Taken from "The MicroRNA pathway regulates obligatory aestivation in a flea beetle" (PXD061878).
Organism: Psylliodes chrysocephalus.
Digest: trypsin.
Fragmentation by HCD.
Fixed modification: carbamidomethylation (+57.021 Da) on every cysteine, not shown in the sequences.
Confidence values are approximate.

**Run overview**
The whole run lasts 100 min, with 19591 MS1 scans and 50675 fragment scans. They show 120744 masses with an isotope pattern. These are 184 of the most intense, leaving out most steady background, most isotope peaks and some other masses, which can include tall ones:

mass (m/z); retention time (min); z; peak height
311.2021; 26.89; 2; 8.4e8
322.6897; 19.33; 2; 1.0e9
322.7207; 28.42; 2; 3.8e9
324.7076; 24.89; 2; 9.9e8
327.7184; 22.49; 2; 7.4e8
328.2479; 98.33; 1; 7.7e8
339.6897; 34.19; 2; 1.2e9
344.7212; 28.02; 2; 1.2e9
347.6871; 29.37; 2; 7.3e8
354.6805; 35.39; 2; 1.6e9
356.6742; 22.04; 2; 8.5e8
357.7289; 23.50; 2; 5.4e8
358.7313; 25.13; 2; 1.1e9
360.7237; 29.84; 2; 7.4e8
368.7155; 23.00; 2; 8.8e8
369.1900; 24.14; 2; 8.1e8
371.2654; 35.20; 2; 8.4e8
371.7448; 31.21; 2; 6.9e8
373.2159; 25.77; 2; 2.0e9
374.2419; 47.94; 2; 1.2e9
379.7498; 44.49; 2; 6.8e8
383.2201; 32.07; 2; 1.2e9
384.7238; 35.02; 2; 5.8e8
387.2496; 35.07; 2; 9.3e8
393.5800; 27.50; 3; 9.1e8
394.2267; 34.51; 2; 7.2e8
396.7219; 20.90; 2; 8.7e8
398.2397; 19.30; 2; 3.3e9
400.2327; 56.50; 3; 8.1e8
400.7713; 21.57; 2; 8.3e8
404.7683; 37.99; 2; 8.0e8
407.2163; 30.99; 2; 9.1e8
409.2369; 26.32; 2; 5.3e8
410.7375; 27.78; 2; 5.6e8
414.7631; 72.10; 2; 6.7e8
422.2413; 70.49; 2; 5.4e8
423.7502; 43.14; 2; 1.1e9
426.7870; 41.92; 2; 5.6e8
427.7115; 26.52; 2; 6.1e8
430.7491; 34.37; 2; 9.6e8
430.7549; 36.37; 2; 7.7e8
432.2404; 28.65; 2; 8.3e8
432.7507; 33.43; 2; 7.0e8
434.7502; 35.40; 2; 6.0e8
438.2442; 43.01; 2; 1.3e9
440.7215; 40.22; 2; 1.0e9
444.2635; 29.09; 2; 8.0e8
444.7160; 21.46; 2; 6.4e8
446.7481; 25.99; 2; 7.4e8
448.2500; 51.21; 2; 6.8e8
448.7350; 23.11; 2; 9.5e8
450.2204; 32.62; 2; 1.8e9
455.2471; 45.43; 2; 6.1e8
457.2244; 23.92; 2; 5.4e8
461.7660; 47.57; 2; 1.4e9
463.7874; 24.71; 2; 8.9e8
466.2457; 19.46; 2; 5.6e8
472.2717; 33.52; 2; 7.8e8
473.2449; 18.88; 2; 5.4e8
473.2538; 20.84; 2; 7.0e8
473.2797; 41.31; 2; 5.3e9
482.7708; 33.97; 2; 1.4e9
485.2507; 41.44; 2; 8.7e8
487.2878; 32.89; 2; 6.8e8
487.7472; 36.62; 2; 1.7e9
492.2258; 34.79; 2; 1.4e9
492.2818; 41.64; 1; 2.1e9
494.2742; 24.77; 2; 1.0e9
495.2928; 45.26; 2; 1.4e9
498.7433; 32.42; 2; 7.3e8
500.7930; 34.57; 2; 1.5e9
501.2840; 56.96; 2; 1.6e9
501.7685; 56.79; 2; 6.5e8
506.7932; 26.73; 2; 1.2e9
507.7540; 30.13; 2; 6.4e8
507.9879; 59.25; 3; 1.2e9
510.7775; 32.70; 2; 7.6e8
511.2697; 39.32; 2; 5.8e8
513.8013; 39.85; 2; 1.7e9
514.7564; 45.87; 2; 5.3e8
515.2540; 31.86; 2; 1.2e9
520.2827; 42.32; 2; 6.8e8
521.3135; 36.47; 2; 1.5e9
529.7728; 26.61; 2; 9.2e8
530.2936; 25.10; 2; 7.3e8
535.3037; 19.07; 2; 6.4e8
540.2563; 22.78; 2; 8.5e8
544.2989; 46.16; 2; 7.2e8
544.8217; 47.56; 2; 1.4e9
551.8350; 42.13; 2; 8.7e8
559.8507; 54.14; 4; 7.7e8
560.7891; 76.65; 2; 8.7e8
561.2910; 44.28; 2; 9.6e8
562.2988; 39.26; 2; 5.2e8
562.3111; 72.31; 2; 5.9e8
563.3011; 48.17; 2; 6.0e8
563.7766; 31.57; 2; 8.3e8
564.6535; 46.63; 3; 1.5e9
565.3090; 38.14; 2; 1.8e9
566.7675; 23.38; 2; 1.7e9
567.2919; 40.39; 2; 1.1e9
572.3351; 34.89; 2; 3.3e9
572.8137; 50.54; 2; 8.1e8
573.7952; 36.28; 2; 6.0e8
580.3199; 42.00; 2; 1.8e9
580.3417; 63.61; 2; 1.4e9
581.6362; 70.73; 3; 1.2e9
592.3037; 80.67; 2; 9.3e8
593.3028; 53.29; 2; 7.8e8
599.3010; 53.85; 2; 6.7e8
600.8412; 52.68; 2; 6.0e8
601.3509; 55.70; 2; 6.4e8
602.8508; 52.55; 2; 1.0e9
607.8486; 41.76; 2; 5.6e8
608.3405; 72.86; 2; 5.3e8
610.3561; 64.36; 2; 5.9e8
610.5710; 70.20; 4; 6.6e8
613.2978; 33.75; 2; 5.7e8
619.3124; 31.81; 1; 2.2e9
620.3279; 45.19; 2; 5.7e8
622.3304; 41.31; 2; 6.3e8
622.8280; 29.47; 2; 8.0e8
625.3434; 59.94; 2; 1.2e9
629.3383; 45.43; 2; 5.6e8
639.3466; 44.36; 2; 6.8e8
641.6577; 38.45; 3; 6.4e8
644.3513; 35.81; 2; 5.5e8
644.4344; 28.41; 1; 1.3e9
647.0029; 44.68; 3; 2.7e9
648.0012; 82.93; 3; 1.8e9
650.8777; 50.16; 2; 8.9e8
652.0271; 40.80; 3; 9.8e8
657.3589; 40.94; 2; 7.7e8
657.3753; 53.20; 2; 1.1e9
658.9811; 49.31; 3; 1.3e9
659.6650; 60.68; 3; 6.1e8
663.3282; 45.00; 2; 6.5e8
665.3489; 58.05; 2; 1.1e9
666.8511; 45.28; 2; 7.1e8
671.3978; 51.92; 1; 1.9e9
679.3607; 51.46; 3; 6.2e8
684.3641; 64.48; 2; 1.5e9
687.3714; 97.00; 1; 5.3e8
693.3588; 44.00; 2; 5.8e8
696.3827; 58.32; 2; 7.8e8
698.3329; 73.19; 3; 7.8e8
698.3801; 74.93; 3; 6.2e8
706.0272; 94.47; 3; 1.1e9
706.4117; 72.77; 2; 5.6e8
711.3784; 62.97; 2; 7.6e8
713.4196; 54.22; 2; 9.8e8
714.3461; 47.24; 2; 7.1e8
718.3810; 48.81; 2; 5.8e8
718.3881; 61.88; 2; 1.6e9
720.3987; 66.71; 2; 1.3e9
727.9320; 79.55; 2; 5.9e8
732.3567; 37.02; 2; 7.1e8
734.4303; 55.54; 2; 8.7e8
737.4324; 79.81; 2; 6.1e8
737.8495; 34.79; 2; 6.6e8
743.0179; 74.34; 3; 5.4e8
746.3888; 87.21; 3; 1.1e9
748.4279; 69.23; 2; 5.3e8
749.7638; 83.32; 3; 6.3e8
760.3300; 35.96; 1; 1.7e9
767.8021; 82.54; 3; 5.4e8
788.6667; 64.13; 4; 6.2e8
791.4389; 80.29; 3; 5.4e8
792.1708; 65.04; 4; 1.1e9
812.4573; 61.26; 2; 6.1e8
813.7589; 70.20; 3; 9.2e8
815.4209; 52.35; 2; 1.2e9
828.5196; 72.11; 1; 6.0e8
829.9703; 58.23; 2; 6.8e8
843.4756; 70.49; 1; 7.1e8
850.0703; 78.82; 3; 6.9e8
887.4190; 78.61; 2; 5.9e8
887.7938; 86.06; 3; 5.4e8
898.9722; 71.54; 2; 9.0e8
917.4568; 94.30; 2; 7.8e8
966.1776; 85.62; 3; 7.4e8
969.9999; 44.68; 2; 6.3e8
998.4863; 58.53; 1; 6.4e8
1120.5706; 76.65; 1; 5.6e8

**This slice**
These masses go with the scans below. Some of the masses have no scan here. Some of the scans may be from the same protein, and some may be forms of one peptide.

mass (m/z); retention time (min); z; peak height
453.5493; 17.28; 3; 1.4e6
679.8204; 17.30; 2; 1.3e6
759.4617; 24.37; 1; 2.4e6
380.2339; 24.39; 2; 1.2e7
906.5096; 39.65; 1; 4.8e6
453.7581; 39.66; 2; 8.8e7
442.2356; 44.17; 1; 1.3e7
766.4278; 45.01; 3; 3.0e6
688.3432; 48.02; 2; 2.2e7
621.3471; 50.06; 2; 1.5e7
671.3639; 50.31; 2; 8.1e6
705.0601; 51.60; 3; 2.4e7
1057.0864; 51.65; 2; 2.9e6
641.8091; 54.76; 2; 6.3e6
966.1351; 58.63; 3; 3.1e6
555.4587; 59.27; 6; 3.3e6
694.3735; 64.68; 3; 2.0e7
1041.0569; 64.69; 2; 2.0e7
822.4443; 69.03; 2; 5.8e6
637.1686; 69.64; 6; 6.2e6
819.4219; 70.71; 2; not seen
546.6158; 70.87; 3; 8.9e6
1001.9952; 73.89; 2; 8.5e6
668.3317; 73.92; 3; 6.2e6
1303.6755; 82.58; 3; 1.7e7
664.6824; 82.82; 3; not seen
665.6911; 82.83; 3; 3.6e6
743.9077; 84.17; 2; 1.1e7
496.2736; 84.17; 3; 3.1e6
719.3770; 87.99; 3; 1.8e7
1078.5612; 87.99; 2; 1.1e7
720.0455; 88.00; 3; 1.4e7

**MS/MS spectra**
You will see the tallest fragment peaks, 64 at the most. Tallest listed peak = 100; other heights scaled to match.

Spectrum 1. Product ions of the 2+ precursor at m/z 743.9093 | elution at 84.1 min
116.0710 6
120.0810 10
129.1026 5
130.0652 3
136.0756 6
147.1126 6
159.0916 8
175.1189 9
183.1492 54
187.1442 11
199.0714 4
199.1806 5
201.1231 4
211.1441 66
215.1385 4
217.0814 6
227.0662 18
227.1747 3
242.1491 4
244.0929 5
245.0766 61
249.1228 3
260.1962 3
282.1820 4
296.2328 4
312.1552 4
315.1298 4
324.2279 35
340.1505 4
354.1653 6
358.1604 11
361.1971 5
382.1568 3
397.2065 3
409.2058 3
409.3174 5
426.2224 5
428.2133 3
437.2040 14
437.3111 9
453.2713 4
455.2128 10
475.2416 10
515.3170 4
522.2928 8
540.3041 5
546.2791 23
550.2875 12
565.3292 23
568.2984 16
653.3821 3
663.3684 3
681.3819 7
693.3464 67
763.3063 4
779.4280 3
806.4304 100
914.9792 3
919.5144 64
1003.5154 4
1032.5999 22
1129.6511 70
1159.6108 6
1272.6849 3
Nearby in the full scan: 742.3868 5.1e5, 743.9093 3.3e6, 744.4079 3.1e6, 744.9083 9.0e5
Best hit: EDLPLIIFANWR
Posterior probability: 99%
Next best: -
Protein: Acetyl-CoA carboxylase (PSYICH_LOCUS350, A0A9P0CJ11)
Fragment matches: 175.1189 = y1 +R; 361.1971 = y2 +W; 475.2416 = y3 +N; 546.2791 = y4 +A; 693.3464 = y5 +F; 806.4304 = y6 +I; 919.5144 = y7 +I; 1032.5999 = y8 +L; 1129.6511 = y9 +P; 565.3292 = y9^2; 245.0766 = b2 +ED; 358.1604 = b3 +L; 455.2128 = b4 +P; 568.2984 = b5 +L; 681.3819 = b6 +I; 227.0662 = b2-18; 340.1505 = b3-18; 437.2040 = b4-18; 550.2875 = b5-18; 663.3684 = b6-18; 217.0814 = a2; 540.3041 = a5; 653.3821 = a6; 183.1492 = int(LP-28); 199.1806 = int(LI-28); 211.1441 = int(LP); 227.1747 = int(LI); 324.2279 = int(LPL); 437.3111 = int(LPLI); 120.0810 = Imm-F; 159.0916 = Imm-W

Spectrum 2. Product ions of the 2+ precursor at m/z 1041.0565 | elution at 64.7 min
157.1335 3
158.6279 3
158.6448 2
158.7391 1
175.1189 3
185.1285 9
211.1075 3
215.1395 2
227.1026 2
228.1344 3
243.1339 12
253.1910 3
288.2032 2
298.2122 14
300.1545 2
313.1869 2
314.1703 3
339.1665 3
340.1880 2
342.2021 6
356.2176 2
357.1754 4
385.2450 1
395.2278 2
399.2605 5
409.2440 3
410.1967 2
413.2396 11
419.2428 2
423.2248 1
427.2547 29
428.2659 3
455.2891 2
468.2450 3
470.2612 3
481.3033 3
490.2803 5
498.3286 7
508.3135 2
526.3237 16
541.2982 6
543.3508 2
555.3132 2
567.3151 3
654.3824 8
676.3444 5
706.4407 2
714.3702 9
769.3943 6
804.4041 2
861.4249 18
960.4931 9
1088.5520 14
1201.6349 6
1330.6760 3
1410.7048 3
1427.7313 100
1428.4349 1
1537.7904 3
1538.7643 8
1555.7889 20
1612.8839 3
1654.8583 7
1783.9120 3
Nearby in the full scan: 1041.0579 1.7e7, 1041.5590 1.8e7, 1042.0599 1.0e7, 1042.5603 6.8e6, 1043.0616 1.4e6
Best hit: ALIEVQPEIQVGQGEAMLR
Posterior probability: 99%
Next best: -
Protein: Acetyl-CoA carboxylase (PSYICH_LOCUS350, A0A9P0CJ11)
Fragment matches: 175.1189 = y1 +R; 288.2032 = y2 +L; 419.2428 = y3 +M; 490.2803 = y4 +A; 676.3444 = y6 +GE; 804.4041 = y7 +Q; 861.4249 = y8 +G; 960.4931 = y9 +V; 1088.5520 = y10 +Q; 1201.6349 = y11 +I; 1330.6760 = y12 +E; 1427.7313 = y13 +P; 714.3702 = y13^2; 1555.7889 = y14 +Q; 1654.8583 = y15 +V; 1783.9120 = y16 +E; 185.1285 = b2 +AL; 298.2122 = b3 +I; 427.2547 = b4 +E; 526.3237 = b5 +V; 654.3824 = b6 +Q; 1410.7048 = y13-17; 1537.7904 = y14-18; 1538.7643 = y14-17; 769.3943 = y14-18^2; 409.2440 = b4-18; 508.3135 = b5-18; 157.1335 = a2; 399.2605 = a4; 498.3286 = a5; 215.1395 = int(IE-28); 227.1026 = int(PE); 228.1344 = int(VQ); 243.1339 = int(IE); 339.1665 = int(EVQ-18); 340.1880 = int(PEI); 342.2021 = int(IEV); 356.2176 = int(LIE); 357.1754 = int(EVQ); 455.2891 = int(LIEV); 468.2450 = int(QPEI); 470.2612 = int(IEVQ); 567.3151 = int(PEIQV)

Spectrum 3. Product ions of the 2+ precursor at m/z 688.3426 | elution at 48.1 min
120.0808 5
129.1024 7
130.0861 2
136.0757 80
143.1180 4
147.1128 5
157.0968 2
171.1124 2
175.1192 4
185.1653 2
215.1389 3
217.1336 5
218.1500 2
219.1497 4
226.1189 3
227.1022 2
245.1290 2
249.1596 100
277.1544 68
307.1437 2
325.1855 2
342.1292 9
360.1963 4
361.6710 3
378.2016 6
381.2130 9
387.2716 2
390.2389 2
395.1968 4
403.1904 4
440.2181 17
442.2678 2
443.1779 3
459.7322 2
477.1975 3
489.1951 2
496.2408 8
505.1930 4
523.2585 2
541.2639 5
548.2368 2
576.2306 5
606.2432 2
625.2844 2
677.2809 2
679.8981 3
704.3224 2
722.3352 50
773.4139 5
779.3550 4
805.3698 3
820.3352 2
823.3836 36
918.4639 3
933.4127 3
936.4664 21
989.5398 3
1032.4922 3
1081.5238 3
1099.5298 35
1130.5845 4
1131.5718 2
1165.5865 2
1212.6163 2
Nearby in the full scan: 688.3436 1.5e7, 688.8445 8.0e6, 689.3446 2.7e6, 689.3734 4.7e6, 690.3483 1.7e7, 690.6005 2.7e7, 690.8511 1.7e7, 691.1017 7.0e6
Best hit: YLYLTPEDYAK
Posterior probability: 99%
Next best: -
Protein: Acetyl-CoA carboxylase (PSYICH_LOCUS350, A0A9P0CJ11)
Fragment matches: 147.1128 = y1 +K; 218.1500 = y2 +A; 381.2130 = y3 +Y; 496.2408 = y4 +D; 625.2844 = y5 +E; 722.3352 = y6 +P; 361.6710 = y6^2; 823.3836 = y7 +T; 936.4664 = y8 +L; 1099.5298 = y9 +Y; 1212.6163 = y10 +L; 277.1544 = b2 +YL; 440.2181 = b3 +Y; 129.1024 = y1-18; 130.0861 = y1-17; 704.3224 = y6-18; 805.3698 = y7-18; 403.1904 = y7-18^2; 918.4639 = y8-18; 459.7322 = y8-18^2; 1081.5238 = y9-18; 541.2639 = y9-18^2; 249.1596 = a2; 215.1389 = int(LT); 227.1022 = int(PE); 342.1292 = int(PED); 378.2016 = int(YLT); 390.2389 = int(LYL); 443.1779 = int(TPED); 505.1930 = int(PEDY); 576.2306 = int(PEDYA); 136.0757 = Imm-Y

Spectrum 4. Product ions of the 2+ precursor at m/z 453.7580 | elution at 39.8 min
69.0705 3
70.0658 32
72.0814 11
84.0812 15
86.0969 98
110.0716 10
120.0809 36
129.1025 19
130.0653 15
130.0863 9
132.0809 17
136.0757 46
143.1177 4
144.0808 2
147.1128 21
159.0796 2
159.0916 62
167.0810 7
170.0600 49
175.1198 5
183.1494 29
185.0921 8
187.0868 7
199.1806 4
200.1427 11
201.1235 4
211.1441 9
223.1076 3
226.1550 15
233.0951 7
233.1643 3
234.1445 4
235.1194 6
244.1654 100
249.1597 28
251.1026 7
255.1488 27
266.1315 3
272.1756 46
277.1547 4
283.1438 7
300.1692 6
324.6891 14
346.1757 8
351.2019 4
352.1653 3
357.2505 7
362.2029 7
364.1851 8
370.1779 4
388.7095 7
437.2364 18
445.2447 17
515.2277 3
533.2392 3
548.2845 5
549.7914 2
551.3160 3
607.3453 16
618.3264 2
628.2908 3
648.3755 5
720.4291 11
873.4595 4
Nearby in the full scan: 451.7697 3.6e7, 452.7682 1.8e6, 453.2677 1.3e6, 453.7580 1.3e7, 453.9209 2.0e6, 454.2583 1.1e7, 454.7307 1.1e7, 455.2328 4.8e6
Best hit: WLSYIPK
Posterior probability: 99%
Next best: -
Protein: Acetyl-CoA carboxylase (PSYICH_LOCUS350, A0A9P0CJ11)
Fragment matches: 147.1128 = y1 +K; 244.1654 = y2 +P; 357.2505 = y3 +I; 607.3453 = y5 +SY; 720.4291 = y6 +L; 300.1692 = b2 +WL; 129.1025 = y1-18; 130.0863 = y1-17; 226.1550 = y2-18; 272.1756 = a2; 445.2447 = precursor-17^2; 183.1494 = int(IP-28); 201.1235 = int(LS); 211.1441 = int(IP); 223.1076 = int(SY-28); 249.1597 = int(YI-28); 251.1026 = int(SY); 277.1547 = int(YI); 346.1757 = int(LSY-18); 364.1851 = int(LSY); 70.0658 = Imm-P; 84.0812 = Imm-K-17; 86.0969 = Imm-L/I; 136.0757 = Imm-Y; 159.0916 = Imm-W

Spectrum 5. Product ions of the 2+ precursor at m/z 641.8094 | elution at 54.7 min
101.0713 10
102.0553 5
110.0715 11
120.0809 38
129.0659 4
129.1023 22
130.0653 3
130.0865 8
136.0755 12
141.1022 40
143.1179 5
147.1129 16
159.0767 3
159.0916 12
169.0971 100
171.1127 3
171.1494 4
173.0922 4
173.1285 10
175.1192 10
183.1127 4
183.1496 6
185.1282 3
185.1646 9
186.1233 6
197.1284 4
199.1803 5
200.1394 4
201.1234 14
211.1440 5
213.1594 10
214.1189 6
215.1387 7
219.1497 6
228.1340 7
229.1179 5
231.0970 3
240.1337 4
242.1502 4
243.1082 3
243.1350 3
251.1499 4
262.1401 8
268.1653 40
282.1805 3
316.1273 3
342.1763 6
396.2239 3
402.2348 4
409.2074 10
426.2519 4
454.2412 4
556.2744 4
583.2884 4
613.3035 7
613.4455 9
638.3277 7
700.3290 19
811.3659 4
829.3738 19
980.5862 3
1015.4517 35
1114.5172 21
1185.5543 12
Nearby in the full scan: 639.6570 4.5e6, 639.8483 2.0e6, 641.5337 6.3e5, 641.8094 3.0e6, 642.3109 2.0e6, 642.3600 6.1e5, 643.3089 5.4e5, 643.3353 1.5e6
Best hit: PAVWESGFFDK
Posterior probability: 99%
Next best: -
Protein: Acetyl-CoA carboxylase (PSYICH_LOCUS350, A0A9P0CJ11)
Fragment matches: 147.1129 = y1 +K; 262.1401 = y2 +D; 409.2074 = y3 +F; 556.2744 = y4 +F; 613.3035 = y5 +G; 700.3290 = y6 +S; 829.3738 = y7 +E; 1015.4517 = y8 +W; 1114.5172 = y9 +V; 1185.5543 = y10 +A; 169.0971 = b2 +PA; 268.1653 = b3 +V; 454.2412 = b4 +W; 583.2884 = b5 +E; 129.1023 = y1-18; 130.0865 = y1-17; 811.3659 = y7-18; 141.1022 = a2; 426.2519 = a4; 143.1179 = int(AV-28); 171.1127 = int(AV); 316.1273 = int(WE); 102.0553 = Imm-E; 120.0809 = Imm-F; 159.0916 = Imm-W

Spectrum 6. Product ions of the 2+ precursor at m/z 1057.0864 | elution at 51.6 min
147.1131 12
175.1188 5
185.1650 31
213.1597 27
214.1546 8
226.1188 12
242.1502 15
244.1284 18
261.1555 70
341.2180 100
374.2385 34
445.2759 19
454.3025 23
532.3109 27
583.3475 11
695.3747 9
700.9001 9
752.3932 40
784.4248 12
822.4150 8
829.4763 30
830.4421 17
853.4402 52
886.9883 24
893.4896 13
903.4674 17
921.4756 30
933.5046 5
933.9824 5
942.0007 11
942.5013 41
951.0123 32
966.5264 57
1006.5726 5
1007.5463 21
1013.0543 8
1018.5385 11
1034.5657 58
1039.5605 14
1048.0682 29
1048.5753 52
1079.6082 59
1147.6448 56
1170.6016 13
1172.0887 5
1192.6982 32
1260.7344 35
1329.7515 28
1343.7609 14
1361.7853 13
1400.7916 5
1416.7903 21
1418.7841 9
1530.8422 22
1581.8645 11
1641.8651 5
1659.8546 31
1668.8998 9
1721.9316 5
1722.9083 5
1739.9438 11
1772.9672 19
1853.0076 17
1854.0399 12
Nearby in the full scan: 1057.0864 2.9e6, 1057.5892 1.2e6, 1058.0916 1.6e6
Best hit: VIQIENSHIILTGYSALNK
Posterior probability: 99%
Next best: -
Protein: Acetyl-CoA carboxylase (PSYICH_LOCUS350, A0A9P0CJ11)
Fragment matches: 147.1131 = y1 +K; 261.1555 = y2 +N; 374.2385 = y3 +L; 445.2759 = y4 +A; 532.3109 = y5 +S; 695.3747 = y6 +Y; 752.3932 = y7 +G; 853.4402 = y8 +T; 966.5264 = y9 +L; 1079.6082 = y10 +I; 1192.6982 = y11 +I; 1329.7515 = y12 +H; 1416.7903 = y13 +S; 1530.8422 = y14 +N; 1659.8546 = y15 +E; 830.4421 = y15^2; 1772.9672 = y16 +I; 886.9883 = y16^2; 951.0123 = y17^2 +Q; 1007.5463 = y18^2 +I; 213.1597 = b2 +VI; 341.2180 = b3 +Q; 454.3025 = b4 +I; 583.3475 = b5 +E; 784.4248 = b7 +NS; 921.4756 = b8 +H; 1034.5657 = b9 +I; 1147.6448 = b10 +I; 1260.7344 = b11 +L; 1361.7853 = b12 +T; 1418.7841 = b13 +G; 1581.8645 = b14 +Y; 1668.8998 = b15 +S; 1739.9438 = b16 +A; 1853.0076 = b17 +L; 244.1284 = y2-17; 1641.8651 = y15-18; 942.0007 = y17-18^2; 942.5013 = y17-17^2; 903.4674 = b8-18; 1343.7609 = b12-18; 1400.7916 = b13-18; 700.9001 = b13-18^2; 1721.9316 = b16-18; 1722.9083 = b16-17; 185.1650 = a2; 893.4896 = a8; 1006.5726 = a9; 1048.0682 = precursor-18^2; 1048.5753 = precursor-17^2; 214.1546 = int(IQ-28); 242.1502 = int(IQ)

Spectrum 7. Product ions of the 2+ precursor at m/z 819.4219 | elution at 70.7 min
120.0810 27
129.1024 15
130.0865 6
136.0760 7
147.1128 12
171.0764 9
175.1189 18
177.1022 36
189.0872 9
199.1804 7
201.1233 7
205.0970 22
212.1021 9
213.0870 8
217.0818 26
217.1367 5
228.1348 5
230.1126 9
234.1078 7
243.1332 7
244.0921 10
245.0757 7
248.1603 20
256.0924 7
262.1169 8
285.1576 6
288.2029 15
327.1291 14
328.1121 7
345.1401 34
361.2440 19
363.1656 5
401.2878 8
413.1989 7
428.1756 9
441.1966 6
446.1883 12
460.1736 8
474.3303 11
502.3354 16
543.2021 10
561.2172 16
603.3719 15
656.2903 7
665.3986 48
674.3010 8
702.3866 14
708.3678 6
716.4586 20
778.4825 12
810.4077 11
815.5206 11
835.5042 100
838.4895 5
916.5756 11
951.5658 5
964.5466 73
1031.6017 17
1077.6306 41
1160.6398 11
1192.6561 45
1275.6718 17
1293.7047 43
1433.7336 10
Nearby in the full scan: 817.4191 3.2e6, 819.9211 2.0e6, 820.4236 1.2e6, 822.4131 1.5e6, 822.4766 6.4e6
Best hit: TDQTDLEGIYTILR
Posterior probability: 99%
Next best: -
Protein: Acetyl-CoA carboxylase (PSYICH_LOCUS350, A0A9P0CJ11)
Fragment matches: 175.1189 = y1 +R; 288.2029 = y2 +L; 401.2878 = y3 +I; 502.3354 = y4 +T; 665.3986 = y5 +Y; 778.4825 = y6 +I; 835.5042 = y7 +G; 964.5466 = y8 +E; 1077.6306 = y9 +L; 1192.6561 = y10 +D; 1293.7047 = y11 +T; 217.0818 = b2 +TD; 345.1401 = b3 +Q; 446.1883 = b4 +T; 561.2172 = b5 +D; 674.3010 = b6 +L; 702.3866 = y12-18^2; 327.1291 = b3-18; 328.1121 = b3-17; 428.1756 = b4-18; 543.2021 = b5-18; 656.2903 = b6-18; 189.0872 = a2; 212.1021 = int(QT-18); 230.1126 = int(QT); 243.1332 = int(LE); 244.0921 = int(DQ); 136.0760 = Imm-Y

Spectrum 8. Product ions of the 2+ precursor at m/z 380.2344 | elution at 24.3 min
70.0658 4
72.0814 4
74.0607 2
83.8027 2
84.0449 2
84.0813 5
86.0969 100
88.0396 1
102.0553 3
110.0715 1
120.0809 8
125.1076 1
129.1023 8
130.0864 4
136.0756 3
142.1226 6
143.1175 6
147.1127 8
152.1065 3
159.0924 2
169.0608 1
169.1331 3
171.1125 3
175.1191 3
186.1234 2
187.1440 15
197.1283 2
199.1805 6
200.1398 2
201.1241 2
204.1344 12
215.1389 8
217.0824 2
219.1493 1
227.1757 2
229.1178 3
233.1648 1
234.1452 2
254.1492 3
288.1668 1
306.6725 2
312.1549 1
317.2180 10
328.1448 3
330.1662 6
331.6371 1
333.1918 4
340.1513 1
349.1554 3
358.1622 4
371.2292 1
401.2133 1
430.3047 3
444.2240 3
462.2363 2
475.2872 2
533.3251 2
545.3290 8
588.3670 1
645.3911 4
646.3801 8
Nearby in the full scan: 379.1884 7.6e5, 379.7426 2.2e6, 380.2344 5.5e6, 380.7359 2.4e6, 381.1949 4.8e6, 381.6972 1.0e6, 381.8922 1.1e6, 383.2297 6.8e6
Best hit: LTDIIGK
Posterior probability: 99%
Next best: -
Protein: Acetyl-CoA carboxylase (PSYICH_LOCUS350, A0A9P0CJ11)
Fragment matches: 147.1127 = y1 +K; 204.1344 = y2 +G; 317.2180 = y3 +I; 430.3047 = y4 +I; 545.3290 = y5 +D; 646.3801 = y6 +T; 215.1389 = b2 +LT; 330.1662 = b3 +D; 129.1023 = y1-18; 130.0864 = y1-17; 186.1234 = y2-18; 197.1283 = b2-18; 312.1549 = b3-18; 187.1440 = a2; 371.2292 = precursor-18^2; 143.1175 = int(IG-28); 171.1125 = int(IG); 199.1805 = int(II-28); 201.1241 = int(DI-28); 217.0824 = int(TD); 227.1757 = int(II); 229.1178 = int(DI); 74.0607 = Imm-T; 84.0813 = Imm-K-17; 86.0969 = Imm-L/I; 88.0396 = Imm-D

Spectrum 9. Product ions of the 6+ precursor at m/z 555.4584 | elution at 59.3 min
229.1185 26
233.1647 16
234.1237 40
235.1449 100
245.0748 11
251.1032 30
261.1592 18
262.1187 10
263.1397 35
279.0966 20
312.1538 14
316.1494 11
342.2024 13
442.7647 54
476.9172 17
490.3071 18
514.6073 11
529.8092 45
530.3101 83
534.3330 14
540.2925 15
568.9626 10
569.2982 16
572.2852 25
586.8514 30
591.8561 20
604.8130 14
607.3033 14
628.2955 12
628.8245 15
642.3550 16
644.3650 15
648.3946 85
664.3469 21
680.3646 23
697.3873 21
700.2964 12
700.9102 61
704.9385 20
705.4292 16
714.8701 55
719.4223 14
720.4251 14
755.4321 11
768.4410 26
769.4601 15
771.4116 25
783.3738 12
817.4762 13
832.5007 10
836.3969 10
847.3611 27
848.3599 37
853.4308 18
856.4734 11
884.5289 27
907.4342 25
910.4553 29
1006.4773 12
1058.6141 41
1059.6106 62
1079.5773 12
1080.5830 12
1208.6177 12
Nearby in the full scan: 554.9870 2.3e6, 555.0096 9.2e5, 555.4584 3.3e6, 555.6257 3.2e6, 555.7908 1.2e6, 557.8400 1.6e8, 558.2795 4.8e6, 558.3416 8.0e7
Best hit: no peptide assigned

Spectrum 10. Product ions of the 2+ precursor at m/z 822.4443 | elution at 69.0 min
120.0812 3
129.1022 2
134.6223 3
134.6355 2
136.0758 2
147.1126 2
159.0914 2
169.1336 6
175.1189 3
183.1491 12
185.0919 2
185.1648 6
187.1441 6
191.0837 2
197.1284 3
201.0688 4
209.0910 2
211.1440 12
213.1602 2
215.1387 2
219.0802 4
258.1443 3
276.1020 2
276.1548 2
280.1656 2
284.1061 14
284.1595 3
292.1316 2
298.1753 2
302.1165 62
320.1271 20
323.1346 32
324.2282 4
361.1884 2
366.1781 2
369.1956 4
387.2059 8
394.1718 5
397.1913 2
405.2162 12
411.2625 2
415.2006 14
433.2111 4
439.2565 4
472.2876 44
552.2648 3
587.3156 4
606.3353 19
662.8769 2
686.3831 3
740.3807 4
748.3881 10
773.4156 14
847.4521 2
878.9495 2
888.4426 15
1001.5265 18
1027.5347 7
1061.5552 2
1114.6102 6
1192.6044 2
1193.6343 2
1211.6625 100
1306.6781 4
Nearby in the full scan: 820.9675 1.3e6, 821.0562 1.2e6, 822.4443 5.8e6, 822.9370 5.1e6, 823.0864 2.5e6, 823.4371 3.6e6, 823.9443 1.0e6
Best hit: MSTIPIIDSVDPISR
Posterior probability: 90%
Next best: -
Protein: Acetyl-CoA carboxylase (PSYICH_LOCUS350, A0A9P0CJ11)
Fragment matches: 175.1189 = y1 +R; 472.2876 = y4 +PIS; 587.3156 = y5 +D; 686.3831 = y6 +V; 773.4156 = y7 +S; 888.4426 = y8 +D; 1001.5265 = y9 +I; 1114.6102 = y10 +I; 1211.6625 = y11 +P; 606.3353 = y11^2; 662.8769 = y12^2 +I; 219.0802 = b2 +MS; 320.1271 = b3 +T; 433.2111 = b4 +I; 201.0688 = b2-18; 302.1165 = b3-18; 415.2006 = b4-18; 191.0837 = a2; 292.1316 = a3; 405.2162 = a4; 183.1491 = int(IP-28); 187.1441 = int(TI-28); 197.1284 = int(TI-18); 211.1440 = int(IP); 215.1387 = int(TI); 280.1656 = int(PIS-18); 298.1753 = int(PIS); 324.2282 = int(IPI); 439.2565 = int(PIID)

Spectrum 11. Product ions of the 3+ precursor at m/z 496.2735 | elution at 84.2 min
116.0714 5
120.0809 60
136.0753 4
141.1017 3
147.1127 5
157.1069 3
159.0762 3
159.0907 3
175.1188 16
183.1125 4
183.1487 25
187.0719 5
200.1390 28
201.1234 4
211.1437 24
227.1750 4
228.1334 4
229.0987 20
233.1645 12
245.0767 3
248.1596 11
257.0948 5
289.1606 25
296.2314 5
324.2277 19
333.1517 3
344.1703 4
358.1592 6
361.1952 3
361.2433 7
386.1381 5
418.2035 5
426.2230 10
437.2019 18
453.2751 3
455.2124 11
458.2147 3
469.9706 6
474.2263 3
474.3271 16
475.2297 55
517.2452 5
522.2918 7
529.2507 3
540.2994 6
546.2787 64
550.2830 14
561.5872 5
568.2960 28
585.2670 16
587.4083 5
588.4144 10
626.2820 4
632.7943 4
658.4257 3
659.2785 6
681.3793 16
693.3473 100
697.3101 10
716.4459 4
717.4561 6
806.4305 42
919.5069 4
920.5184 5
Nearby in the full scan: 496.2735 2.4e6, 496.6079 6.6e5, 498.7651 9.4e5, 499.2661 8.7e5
The same neutral mass as scan 1, in a different charge state and at about the same time. Shared peaks include that scan's b5, b6, y1, y2, y4, y5, y6 and y7.
Best hit: EDLPLIIFANWR
Posterior probability: 99%
Next best: -
Protein: Acetyl-CoA carboxylase (PSYICH_LOCUS350, A0A9P0CJ11)
Fragment matches: 175.1188 = y1 +R; 361.1952 = y2 +W; 546.2787 = y4 +AN; 693.3473 = y5 +F; 806.4305 = y6 +I; 919.5069 = y7 +I; 245.0767 = b2 +ED; 358.1592 = b3 +L; 455.2124 = b4 +P; 568.2960 = b5 +L; 681.3793 = b6 +I; 157.1069 = y1-18; 344.1703 = y2-17; 458.2147 = y3-17; 529.2507 = y4-17; 437.2019 = b4-18; 550.2830 = b5-18; 540.2994 = a5; 183.1487 = int(LP-28); 211.1437 = int(LP); 227.1750 = int(LI); 324.2277 = int(LPL); 120.0809 = Imm-F; 159.0907 = Imm-W

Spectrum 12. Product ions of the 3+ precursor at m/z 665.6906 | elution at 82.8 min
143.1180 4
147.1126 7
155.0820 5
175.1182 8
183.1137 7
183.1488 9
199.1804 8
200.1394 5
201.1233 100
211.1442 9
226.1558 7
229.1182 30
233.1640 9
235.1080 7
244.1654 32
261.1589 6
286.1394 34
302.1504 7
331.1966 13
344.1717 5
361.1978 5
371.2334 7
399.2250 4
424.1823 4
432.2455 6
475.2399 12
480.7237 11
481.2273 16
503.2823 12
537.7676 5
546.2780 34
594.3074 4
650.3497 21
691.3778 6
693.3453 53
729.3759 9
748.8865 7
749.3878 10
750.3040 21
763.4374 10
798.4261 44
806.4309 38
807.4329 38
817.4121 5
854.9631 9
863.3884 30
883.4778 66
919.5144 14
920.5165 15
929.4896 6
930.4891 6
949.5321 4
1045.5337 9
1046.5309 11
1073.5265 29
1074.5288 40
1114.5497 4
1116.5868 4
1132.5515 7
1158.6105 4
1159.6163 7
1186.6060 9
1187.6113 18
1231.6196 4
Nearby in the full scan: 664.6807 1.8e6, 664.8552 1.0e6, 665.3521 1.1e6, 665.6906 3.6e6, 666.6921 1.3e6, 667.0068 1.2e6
Best hit: DFSREDLPLIIFANWR as its M+3 isotope
Posterior probability: 90%
Next best: -
Protein: Acetyl-CoA carboxylase (PSYICH_LOCUS350, A0A9P0CJ11)
Fragment matches: 175.1182 = y1 +R; 361.1978 = y2 +W; 475.2399 = y3 +N; 546.2780 = y4 +A; 693.3453 = y5 +F; 806.4309 = y6 +I; 919.5144 = y7 +I; 750.3040 = b6; 863.3884 = b7 +L; 480.7237 = b8^2 +P; 1073.5265 = b9 +L; 1186.6060 = b10 +I; 650.3497 = b11^2 +I; 344.1717 = y2-17; 930.4891 = y15-17^2; 235.1080 = a2; 1045.5337 = a9; 1158.6105 = a10; 481.2273 = b8^2 M+1; 807.4329 = y6 M+1; 920.5165 = y7 M+1; 1046.5309 = a9 M+1; 1074.5288 = b9 M+1; 1159.6163 = a10 M+1; 1187.6113 = b10 M+1

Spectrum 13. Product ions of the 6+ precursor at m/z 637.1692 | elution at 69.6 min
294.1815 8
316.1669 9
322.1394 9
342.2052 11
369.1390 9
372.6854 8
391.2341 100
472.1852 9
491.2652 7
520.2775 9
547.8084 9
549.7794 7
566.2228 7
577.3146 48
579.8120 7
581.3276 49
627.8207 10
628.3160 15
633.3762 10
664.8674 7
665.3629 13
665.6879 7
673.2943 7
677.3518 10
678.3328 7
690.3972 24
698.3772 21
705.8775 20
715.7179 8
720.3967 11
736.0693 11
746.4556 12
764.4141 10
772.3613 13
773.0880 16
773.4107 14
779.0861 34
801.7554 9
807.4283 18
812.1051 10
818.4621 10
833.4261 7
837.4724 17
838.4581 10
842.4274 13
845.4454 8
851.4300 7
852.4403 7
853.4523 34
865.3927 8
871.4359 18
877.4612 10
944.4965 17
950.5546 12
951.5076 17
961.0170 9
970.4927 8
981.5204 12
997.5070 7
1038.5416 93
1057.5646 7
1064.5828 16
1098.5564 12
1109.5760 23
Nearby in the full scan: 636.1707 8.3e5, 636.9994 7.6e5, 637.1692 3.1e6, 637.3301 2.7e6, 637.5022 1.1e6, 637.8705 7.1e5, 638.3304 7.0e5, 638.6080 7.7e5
Best hit: WDKNEVVVQWIEEQLSKPANESIIYHNIHAVK as its M+1 isotope
Posterior probability: 90%
Next best: -
Protein: Acetyl-CoA carboxylase (PSYICH_LOCUS350, A0A9P0CJ11)
Fragment matches: 818.4621 = y7; 981.5204 = y8 +Y; 491.2652 = y8^2; 547.8084 = y9^2 +I; 853.4523 = y15^2; 961.0170 = y17^2 +SK; 764.4141 = y20^3 +EQL; 807.4283 = y21^3 +E; 673.2943 = b5; 772.3613 = b6 +V; 871.4359 = b7 +V; 970.4927 = b8 +V; 1098.5564 = b9 +Q; 549.7794 = b9^2

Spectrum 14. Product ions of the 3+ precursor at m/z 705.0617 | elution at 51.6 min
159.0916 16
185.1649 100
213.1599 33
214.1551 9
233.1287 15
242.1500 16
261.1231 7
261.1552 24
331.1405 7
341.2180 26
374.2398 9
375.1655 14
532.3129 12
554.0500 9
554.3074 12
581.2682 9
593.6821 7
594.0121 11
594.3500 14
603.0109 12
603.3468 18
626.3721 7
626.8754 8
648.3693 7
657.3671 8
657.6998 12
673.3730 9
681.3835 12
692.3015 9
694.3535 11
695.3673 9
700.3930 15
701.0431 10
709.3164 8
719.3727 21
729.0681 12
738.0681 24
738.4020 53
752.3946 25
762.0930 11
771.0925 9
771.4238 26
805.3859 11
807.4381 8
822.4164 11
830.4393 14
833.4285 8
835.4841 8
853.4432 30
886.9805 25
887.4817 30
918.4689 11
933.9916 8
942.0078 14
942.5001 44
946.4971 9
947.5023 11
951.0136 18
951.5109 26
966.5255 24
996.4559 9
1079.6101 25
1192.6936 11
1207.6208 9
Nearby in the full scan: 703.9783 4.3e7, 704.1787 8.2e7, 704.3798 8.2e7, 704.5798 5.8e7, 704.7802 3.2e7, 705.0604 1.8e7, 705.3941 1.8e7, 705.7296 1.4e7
Same neutral mass as scan 6, in a different charge state and at about the same time. The peaks in common include scan 6's y7, y8, y9, y10, y11, y15^2, y16^2 and y17^2.
Best hit: VIQIENSHIILTGYSALNK
Posterior probability: 99%
Next best: -
Protein: Acetyl-CoA carboxylase (PSYICH_LOCUS350, A0A9P0CJ11)
Fragment matches: 261.1552 = y2 +NK; 374.2398 = y3 +L; 532.3129 = y5 +SA; 695.3673 = y6 +Y; 752.3946 = y7 +G; 853.4432 = y8 +T; 966.5255 = y9 +L; 1079.6101 = y10 +I; 1192.6936 = y11 +I; 830.4393 = y15^2; 886.9805 = y16^2 +I; 951.0136 = y17^2 +Q; 213.1599 = b2 +VI; 341.2180 = b3 +Q; 942.0078 = y17-18^2; 942.5001 = y17-17^2; 185.1649 = a2; 214.1551 = int(IQ-28); 242.1500 = int(IQ); 887.4817 = y16^2 M+1; 951.5109 = y17^2 M+1

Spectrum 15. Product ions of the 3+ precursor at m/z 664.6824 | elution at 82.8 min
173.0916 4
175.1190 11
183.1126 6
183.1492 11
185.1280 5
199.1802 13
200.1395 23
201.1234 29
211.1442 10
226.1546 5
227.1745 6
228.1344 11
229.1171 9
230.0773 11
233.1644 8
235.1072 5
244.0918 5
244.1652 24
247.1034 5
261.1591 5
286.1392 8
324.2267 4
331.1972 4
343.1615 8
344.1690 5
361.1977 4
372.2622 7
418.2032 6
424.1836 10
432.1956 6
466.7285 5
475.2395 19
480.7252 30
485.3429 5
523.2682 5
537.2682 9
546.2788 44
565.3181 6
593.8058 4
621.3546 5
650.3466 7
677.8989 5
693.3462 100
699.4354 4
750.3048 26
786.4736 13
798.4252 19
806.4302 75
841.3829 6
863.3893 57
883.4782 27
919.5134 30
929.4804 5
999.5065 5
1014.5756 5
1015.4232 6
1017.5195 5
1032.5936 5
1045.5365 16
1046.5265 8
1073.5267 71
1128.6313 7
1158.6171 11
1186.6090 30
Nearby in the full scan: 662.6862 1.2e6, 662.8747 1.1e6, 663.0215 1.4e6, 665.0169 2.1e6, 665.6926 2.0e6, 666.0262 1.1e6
Relative to scan 1, this peptide measures about 505.22 Da heavier. Shared peaks include scan 1's y1, y2, y3, y4, y5, y6, y7 and y8. Moved by the same mass: scan 1's b2 to 750.3048 (b6 here), b3 to 863.3893 (b7 here), b5 to 1073.5267 (b9 here), b6 to 1186.6090 (b10 here).
Best hit: DFSREDLPLIIFANWR
Posterior probability: 99%
Next best: -
Protein: Acetyl-CoA carboxylase (PSYICH_LOCUS350, A0A9P0CJ11)
Fragment matches: 175.1190 = y1 +R; 361.1977 = y2 +W; 475.2395 = y3 +N; 546.2788 = y4 +A; 693.3462 = y5 +F; 806.4302 = y6 +I; 919.5134 = y7 +I; 1032.5936 = y8 +L; 750.3048 = b6; 863.3893 = b7 +L; 432.1956 = b7^2; 480.7252 = b8^2 +P; 1073.5267 = b9 +L; 537.2682 = b9^2; 1186.6090 = b10 +I; 593.8058 = b10^2; 650.3466 = b11^2 +I; 344.1690 = y2-17; 235.1072 = a2; 1045.5365 = a9; 1158.6171 = a10; 183.1492 = int(LP-28); 199.1802 = int(LI-28); 201.1234 = int(DL-28); 211.1442 = int(LP); 227.1745 = int(LI); 229.1171 = int(DL); 233.1644 = int(IF-28); 261.1591 = int(IF); 324.2267 = int(LPL)

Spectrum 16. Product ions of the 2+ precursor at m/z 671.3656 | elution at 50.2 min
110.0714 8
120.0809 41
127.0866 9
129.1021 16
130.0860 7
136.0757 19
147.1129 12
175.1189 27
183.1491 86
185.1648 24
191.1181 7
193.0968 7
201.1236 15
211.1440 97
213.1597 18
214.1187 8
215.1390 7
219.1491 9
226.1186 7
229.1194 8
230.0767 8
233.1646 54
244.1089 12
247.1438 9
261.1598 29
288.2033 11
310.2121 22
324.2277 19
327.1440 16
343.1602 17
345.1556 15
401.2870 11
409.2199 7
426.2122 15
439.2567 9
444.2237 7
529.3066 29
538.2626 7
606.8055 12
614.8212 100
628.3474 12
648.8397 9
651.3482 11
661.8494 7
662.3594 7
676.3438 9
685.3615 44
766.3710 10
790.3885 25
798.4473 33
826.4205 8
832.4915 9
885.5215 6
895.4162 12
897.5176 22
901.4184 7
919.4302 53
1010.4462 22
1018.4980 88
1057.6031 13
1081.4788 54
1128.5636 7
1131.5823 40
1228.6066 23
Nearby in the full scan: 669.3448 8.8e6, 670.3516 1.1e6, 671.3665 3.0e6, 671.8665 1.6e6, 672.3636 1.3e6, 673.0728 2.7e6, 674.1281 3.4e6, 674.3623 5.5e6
Best hit: IPIVENCDLLR
Posterior probability: 99%
Next best: -
Protein: Serine/threonine-protein phosphatase PGAM5, mitochondrial (PSYICH_LOCUS9132, A0A9P0CTH6)
Fragment matches: 175.1189 = y1 +R; 288.2033 = y2 +L; 401.2870 = y3 +L; 676.3438 = y5 +CD; 790.3885 = y6 +N; 919.4302 = y7 +E; 1018.4980 = y8 +V; 1131.5823 = y9 +I; 614.8212 = y10^2 +P; 211.1440 = b2 +IP; 324.2277 = b3 +I; 826.4205 = b7; 901.4184 = y7-18; 183.1491 = a2; 662.3594 = precursor-18^2; 185.1648 = int(IV-28); 201.1236 = int(VE-28); 213.1597 = int(IV); 229.1194 = int(VE); 310.2121 = int(PIV); 343.1602 = int(VEN); 439.2567 = int(PIVE)

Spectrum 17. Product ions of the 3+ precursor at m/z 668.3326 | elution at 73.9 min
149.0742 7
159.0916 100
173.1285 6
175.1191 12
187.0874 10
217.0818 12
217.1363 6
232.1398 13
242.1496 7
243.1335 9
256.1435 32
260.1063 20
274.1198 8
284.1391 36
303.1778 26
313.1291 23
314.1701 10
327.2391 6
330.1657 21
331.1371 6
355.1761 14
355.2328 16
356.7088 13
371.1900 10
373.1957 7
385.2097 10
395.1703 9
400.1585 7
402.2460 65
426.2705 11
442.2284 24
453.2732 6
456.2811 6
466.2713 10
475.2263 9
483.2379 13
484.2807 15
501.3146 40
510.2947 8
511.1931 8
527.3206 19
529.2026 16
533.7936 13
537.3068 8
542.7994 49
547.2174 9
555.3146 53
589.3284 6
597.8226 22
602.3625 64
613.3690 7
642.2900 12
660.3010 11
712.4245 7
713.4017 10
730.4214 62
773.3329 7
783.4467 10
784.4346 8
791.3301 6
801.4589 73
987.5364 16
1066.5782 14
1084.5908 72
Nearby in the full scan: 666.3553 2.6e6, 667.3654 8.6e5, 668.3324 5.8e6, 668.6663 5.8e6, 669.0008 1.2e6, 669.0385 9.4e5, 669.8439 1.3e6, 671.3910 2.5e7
Best hit: GSWSEIMQPWAQTVVAGR
Posterior probability: 99%
Next best: -
Protein: Acetyl-CoA carboxylase (PSYICH_LOCUS350, A0A9P0CJ11)
Fragment matches: 175.1191 = y1 +R; 232.1398 = y2 +G; 303.1778 = y3 +A; 402.2460 = y4 +V; 501.3146 = y5 +V; 602.3625 = y6 +T; 730.4214 = y7 +Q; 801.4589 = y8 +A; 987.5364 = y9 +W; 1084.5908 = y10 +P; 542.7994 = y10^2; 331.1371 = b3 +GSW; 547.2174 = b5 +SE; 660.3010 = b6 +I; 713.4017 = y7-17; 356.7088 = y7-18^2; 783.4467 = y8-18; 784.4346 = y8-17; 1066.5782 = y10-18; 533.7936 = y10-18^2; 597.8226 = y11-18^2; 313.1291 = b3-18; 400.1585 = b4-18; 529.2026 = b5-18; 642.2900 = b6-18; 773.3329 = b7-18; 217.0818 = int(SE); 243.1335 = int(EI); 256.1435 = int(PW-28); 260.1063 = int(MQ); 274.1198 = int(SW); 284.1391 = int(PW); 330.1657 = int(SEI); 355.1761 = int(PWA); 483.2379 = int(QPWA); 159.0916 = Imm-W

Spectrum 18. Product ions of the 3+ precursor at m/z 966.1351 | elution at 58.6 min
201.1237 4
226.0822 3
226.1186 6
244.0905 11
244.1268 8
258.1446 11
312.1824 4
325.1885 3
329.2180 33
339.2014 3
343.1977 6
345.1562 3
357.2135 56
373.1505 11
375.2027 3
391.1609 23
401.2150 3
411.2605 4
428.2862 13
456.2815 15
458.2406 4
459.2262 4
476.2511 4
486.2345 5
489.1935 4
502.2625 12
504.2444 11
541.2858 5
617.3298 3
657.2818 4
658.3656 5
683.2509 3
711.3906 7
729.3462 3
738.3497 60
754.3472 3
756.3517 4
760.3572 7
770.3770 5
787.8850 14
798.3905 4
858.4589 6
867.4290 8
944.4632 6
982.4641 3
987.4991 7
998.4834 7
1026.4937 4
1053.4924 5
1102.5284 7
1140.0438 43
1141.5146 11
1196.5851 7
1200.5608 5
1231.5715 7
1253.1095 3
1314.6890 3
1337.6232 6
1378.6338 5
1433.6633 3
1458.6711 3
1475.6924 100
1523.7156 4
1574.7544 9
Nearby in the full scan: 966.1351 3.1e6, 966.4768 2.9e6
Best hit: ENFLLPMYHQVSVHFADLHDTPER as its M+1 isotope
Posterior probability: 99%
Next best: -
Protein: Acetyl-CoA carboxylase (PSYICH_LOCUS350, A0A9P0CJ11)
Fragment matches: 401.2150 = y3 +PER; 502.2625 = y4 +T; 754.3472 = y6 +HD; 867.4290 = y7 +L; 982.4641 = y8 +D; 1053.4924 = y9 +A; 1200.5608 = y10 +F; 1337.6232 = y11 +H; 1523.7156 = y13 +SV; 944.4632 = y16^2 +HQV; 1196.5851 = y20^2; 1253.1095 = y21^2 +L; 244.0905 = b2 +EN; 391.1609 = b3 +F; 504.2444 = b4 +L; 617.3298 = b5 +L; 1140.0438 = b19^2; 226.0822 = b2-18; 373.1505 = b3-18; 486.2345 = b4-18; 476.2511 = a4; 375.2027 = int(NFL); 657.2818 = int(PMYHQ); 756.3517 = int(PMYHQV)

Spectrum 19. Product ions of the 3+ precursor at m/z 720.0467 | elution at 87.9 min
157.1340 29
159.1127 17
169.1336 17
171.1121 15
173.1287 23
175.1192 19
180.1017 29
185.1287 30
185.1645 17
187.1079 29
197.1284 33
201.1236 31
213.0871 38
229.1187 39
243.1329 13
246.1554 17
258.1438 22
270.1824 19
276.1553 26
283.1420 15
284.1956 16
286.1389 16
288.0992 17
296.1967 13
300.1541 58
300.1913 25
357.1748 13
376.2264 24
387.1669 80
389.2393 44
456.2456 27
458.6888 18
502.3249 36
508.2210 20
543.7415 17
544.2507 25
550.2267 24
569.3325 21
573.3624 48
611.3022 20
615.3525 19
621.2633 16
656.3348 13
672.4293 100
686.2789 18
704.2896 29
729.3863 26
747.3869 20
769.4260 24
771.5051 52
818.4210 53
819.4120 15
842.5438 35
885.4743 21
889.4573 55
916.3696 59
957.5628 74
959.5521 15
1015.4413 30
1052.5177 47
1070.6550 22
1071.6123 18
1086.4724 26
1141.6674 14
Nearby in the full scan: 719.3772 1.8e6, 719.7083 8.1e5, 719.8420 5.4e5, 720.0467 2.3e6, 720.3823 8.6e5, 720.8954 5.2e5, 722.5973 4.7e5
Best hit: VTLDDCPDVALDAVVAIIEK as its M+2 isotope
Posterior probability: 99%
Next best: -
Protein: Acetyl-CoA carboxylase (PSYICH_LOCUS350, A0A9P0CJ11)
Fragment matches: 276.1553 = y2 +EK; 389.2393 = y3 +I; 502.3249 = y4 +I; 573.3624 = y5 +A; 672.4293 = y6 +V; 771.5051 = y7 +V; 842.5438 = y8 +A; 957.5628 = y9 +D; 1070.6550 = y10 +L; 1141.6674 = y11 +A; 201.1236 = b2 +VT; 704.2896 = b6; 916.3696 = b8 +PD; 1015.4413 = b9 +V; 1086.4724 = b10 +A; 258.1438 = y2-18; 296.1967 = b3-18; 686.2789 = b6-18; 173.1287 = a2; 270.1824 = int(AVV); 284.1956 = int(VAL); 286.1389 = int(DVA); 300.1541 = int(ALD); 611.3022 = int(PDVALD)

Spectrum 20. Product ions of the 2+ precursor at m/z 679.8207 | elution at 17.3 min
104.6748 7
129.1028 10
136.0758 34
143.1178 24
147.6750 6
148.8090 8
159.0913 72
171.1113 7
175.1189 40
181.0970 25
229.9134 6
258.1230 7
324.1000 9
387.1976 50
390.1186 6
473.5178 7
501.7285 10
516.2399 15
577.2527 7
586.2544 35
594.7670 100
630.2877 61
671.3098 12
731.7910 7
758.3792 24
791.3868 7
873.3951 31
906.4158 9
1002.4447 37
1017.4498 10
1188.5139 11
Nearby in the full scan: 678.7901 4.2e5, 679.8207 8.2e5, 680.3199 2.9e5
Best hit: VAWEDNKEPDR
Posterior probability: 99%
Next best: -
Protein: Acetyl-CoA carboxylase (PSYICH_LOCUS350, A0A9P0CJ11)
Fragment matches: 175.1189 = y1 +R; 387.1976 = y3 +PD; 516.2399 = y4 +E; 758.3792 = y6 +NK; 873.3951 = y7 +D; 1002.4447 = y8 +E; 501.7285 = y8^2; 1188.5139 = y9 +W; 594.7670 = y9^2; 630.2877 = y10^2 +A; 171.1113 = b2 +VA; 586.2544 = y9-17^2; 143.1178 = a2; 671.3098 = precursor-17^2; 258.1230 = int(AW); 159.0913 = Imm-W

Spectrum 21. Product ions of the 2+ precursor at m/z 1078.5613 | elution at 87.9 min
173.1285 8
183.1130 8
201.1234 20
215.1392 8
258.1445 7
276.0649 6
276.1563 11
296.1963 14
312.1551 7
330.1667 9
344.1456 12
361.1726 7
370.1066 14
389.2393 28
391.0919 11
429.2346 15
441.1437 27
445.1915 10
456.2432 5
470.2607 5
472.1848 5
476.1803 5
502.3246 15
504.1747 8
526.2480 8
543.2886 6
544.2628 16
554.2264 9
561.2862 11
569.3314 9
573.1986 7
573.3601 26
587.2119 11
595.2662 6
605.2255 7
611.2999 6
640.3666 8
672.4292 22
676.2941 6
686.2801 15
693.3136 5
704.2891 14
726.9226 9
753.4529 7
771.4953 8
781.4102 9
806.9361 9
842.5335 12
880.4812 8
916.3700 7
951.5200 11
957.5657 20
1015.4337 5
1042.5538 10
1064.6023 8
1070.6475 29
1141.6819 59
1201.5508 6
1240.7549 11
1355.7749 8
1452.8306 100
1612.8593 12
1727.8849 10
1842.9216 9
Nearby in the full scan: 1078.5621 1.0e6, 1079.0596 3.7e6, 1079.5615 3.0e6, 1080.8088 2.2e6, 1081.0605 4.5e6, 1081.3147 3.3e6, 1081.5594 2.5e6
Best hit: VTLDDCPDVALDAVVAIIEK
Posterior probability: 99%
Next best: -
Protein: Acetyl-CoA carboxylase (PSYICH_LOCUS350, A0A9P0CJ11)
Fragment matches: 276.1563 = y2 +EK; 389.2393 = y3 +I; 502.3246 = y4 +I; 573.3601 = y5 +A; 672.4292 = y6 +V; 771.4953 = y7 +V; 842.5335 = y8 +A; 957.5657 = y9 +D; 1070.6475 = y10 +L; 1141.6819 = y11 +A; 1240.7549 = y12 +V; 1355.7749 = y13 +D; 1452.8306 = y14 +P; 726.9226 = y14^2; 1612.8593 = y15 +C; 806.9361 = y15^2; 1727.8849 = y16 +D; 1842.9216 = y17 +D; 201.1234 = b2 +VT; 429.2346 = b4 +LD; 544.2628 = b5 +D; 704.2891 = b6 +C; 916.3700 = b8 +PD; 1015.4337 = b9 +V; 258.1445 = y2-18; 183.1130 = b2-18; 296.1963 = b3-18; 526.2480 = b5-18; 686.2801 = b6-18; 173.1285 = a2; 676.2941 = a6; 215.1392 = int(TL); 276.0649 = int(DC); 312.1551 = int(PDV); 330.1667 = int(TLD); 344.1456 = int(LDD); 391.0919 = int(DDC); 445.1915 = int(TLDD); 472.1848 = int(CPDV); 504.1747 = int(LDDC); 611.2999 = int(PDVALD)

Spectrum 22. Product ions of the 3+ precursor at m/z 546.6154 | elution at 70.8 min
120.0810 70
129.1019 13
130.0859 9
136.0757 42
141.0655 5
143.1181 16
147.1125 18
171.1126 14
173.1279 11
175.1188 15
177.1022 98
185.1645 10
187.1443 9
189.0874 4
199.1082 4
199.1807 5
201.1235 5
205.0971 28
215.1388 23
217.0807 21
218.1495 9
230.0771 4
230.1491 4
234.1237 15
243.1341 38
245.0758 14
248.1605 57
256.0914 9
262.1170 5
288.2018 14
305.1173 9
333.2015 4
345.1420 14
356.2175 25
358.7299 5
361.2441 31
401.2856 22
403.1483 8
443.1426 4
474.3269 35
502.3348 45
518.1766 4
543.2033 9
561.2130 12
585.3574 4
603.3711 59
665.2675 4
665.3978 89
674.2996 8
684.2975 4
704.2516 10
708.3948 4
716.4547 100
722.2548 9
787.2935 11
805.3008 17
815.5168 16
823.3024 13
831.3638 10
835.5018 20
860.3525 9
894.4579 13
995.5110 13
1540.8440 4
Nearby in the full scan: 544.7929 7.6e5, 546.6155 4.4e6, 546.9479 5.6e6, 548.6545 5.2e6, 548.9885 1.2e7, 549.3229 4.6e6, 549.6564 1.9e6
The same neutral mass as scan 7, at another charge and at about the same time. The peaks in common include scan 7's b5, b6, y1, y2, y3, y4, y5 and y7.
Best hit: TDQTDLEGIYTILR
Posterior probability: 99%
Next best: -
Protein: Acetyl-CoA carboxylase (PSYICH_LOCUS350, A0A9P0CJ11)
Fragment matches: 175.1188 = y1 +R; 288.2018 = y2 +L; 401.2856 = y3 +I; 502.3348 = y4 +T; 665.3978 = y5 +Y; 333.2015 = y5^2; 835.5018 = y7 +GI; 217.0807 = b2 +TD; 345.1420 = b3 +Q; 561.2130 = b5 +TD; 674.2996 = b6 +L; 860.3525 = b8 +EG; 543.2033 = b5-18; 189.0874 = a2; 136.0757 = Imm-Y

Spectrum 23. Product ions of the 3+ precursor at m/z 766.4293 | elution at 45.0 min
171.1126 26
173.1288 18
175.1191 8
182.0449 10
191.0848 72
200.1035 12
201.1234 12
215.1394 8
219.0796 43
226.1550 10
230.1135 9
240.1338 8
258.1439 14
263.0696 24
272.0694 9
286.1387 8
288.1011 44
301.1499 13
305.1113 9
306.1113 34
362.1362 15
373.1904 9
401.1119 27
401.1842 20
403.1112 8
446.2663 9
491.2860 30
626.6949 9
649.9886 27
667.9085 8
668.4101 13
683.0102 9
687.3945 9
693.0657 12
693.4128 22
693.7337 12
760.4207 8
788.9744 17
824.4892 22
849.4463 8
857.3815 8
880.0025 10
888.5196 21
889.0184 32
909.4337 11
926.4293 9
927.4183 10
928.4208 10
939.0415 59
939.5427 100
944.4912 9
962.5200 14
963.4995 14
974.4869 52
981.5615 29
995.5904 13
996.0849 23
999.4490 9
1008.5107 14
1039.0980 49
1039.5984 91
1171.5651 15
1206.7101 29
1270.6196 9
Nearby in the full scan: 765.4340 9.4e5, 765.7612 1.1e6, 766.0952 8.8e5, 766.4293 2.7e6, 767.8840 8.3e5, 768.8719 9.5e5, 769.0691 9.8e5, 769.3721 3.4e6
Best hit: SMSITQAIEKPKPPEVLGLEK as its M+2 isotope
Posterior probability: 99%
Next best: -
Protein: Acetyl-CoA carboxylase (PSYICH_LOCUS350, A0A9P0CJ11)
Fragment matches: 446.2663 = y4; 981.5615 = y9; 491.2860 = y9^2; 1206.7101 = y11 +PK; 667.9085 = y12^2 +K; 788.9744 = y14^2 +IE; 824.4892 = y15^2 +A; 888.5196 = y16^2 +Q; 939.0415 = y17^2 +T; 995.5904 = y18^2 +I; 1039.0980 = y19^2 +S; 693.0657 = y19^3; 219.0796 = b2 +SM; 306.1113 = b3 +S; 258.1439 = y2-18; 880.0025 = y16-17^2; 288.1011 = b3-18; 401.1842 = b4-18; 191.0848 = a2; 301.1499 = int(TQA); 668.4101 = y12^2 M+1; 889.0184 = y16^2 M+1; 939.5427 = y17^2 M+1; 996.0849 = y18^2 M+1; 1039.5984 = y19^2 M+1

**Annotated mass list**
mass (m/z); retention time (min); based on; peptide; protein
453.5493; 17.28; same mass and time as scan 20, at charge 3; VAWEDNKEPDR; Acetyl-CoA carboxylase (A0A9P0CJ11)
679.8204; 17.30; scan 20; VAWEDNKEPDR; Acetyl-CoA carboxylase (A0A9P0CJ11)
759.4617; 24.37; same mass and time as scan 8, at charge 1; LTDIIGK; Acetyl-CoA carboxylase (A0A9P0CJ11)
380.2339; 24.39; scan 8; LTDIIGK; Acetyl-CoA carboxylase (A0A9P0CJ11)
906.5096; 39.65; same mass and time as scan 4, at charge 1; WLSYIPK; Acetyl-CoA carboxylase (A0A9P0CJ11)
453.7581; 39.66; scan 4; WLSYIPK; Acetyl-CoA carboxylase (A0A9P0CJ11)
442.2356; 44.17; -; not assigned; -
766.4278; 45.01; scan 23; SMSITQAIEKPKPPEVLGLEK as its M+2 isotope; Acetyl-CoA carboxylase (A0A9P0CJ11)
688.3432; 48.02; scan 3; YLYLTPEDYAK; Acetyl-CoA carboxylase (A0A9P0CJ11)
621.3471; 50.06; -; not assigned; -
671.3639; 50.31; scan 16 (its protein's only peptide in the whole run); IPIVENCDLLR; Serine/threonine-protein phosphatase PGAM5, mitochondrial (A0A9P0CTH6) (rests on one peptide)
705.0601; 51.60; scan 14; VIQIENSHIILTGYSALNK; Acetyl-CoA carboxylase (A0A9P0CJ11)
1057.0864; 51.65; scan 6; VIQIENSHIILTGYSALNK; Acetyl-CoA carboxylase (A0A9P0CJ11)
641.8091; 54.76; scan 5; PAVWESGFFDK; Acetyl-CoA carboxylase (A0A9P0CJ11)
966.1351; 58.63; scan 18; ENFLLPMYHQVSVHFADLHDTPER as its M+1 isotope; Acetyl-CoA carboxylase (A0A9P0CJ11)
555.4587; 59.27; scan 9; not assigned; -
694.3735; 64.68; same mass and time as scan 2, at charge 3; ALIEVQPEIQVGQGEAMLR; Acetyl-CoA carboxylase (A0A9P0CJ11)
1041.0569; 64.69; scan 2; ALIEVQPEIQVGQGEAMLR; Acetyl-CoA carboxylase (A0A9P0CJ11)
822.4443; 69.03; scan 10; MSTIPIIDSVDPISR; Acetyl-CoA carboxylase (A0A9P0CJ11)
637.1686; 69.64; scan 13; WDKNEVVVQWIEEQLSKPANESIIYHNIHAVK as its M+1 isotope; Acetyl-CoA carboxylase (A0A9P0CJ11)
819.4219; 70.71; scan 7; TDQTDLEGIYTILR; Acetyl-CoA carboxylase (A0A9P0CJ11)
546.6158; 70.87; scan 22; TDQTDLEGIYTILR; Acetyl-CoA carboxylase (A0A9P0CJ11)
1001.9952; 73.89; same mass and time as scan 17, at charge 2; GSWSEIMQPWAQTVVAGR; Acetyl-CoA carboxylase (A0A9P0CJ11)
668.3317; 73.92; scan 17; GSWSEIMQPWAQTVVAGR; Acetyl-CoA carboxylase (A0A9P0CJ11)
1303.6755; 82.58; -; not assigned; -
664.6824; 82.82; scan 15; DFSREDLPLIIFANWR; Acetyl-CoA carboxylase (A0A9P0CJ11)
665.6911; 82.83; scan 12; DFSREDLPLIIFANWR as its M+3 isotope; Acetyl-CoA carboxylase (A0A9P0CJ11)
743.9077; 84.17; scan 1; EDLPLIIFANWR; Acetyl-CoA carboxylase (A0A9P0CJ11)
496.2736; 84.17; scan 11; EDLPLIIFANWR; Acetyl-CoA carboxylase (A0A9P0CJ11)
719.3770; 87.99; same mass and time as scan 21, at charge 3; VTLDDCPDVALDAVVAIIEK; Acetyl-CoA carboxylase (A0A9P0CJ11)
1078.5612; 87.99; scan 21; VTLDDCPDVALDAVVAIIEK; Acetyl-CoA carboxylase (A0A9P0CJ11)
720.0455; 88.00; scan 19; VTLDDCPDVALDAVVAIIEK as its M+2 isotope; Acetyl-CoA carboxylase (A0A9P0CJ11)

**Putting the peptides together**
- Scans 1, 2, 3, 4, 5, 6, 7, 8, 10, 11, 12, 13, 14, 15, 17, 18, 19, 20, 21, 22 and 23: 16 peptides of Acetyl-CoA carboxylase (PSYICH_LOCUS350, A0A9P0CJ11). These scans cover residues 1805-1815, 1819-1829, 1851-1857, 1907-1925, 1953-1973, 1976-1990, 2016-2044, 2101-2116, 2243-2263, 2269-2292, 2328-2346, 2361-2392 and 2402-2421 of its 2444 residues.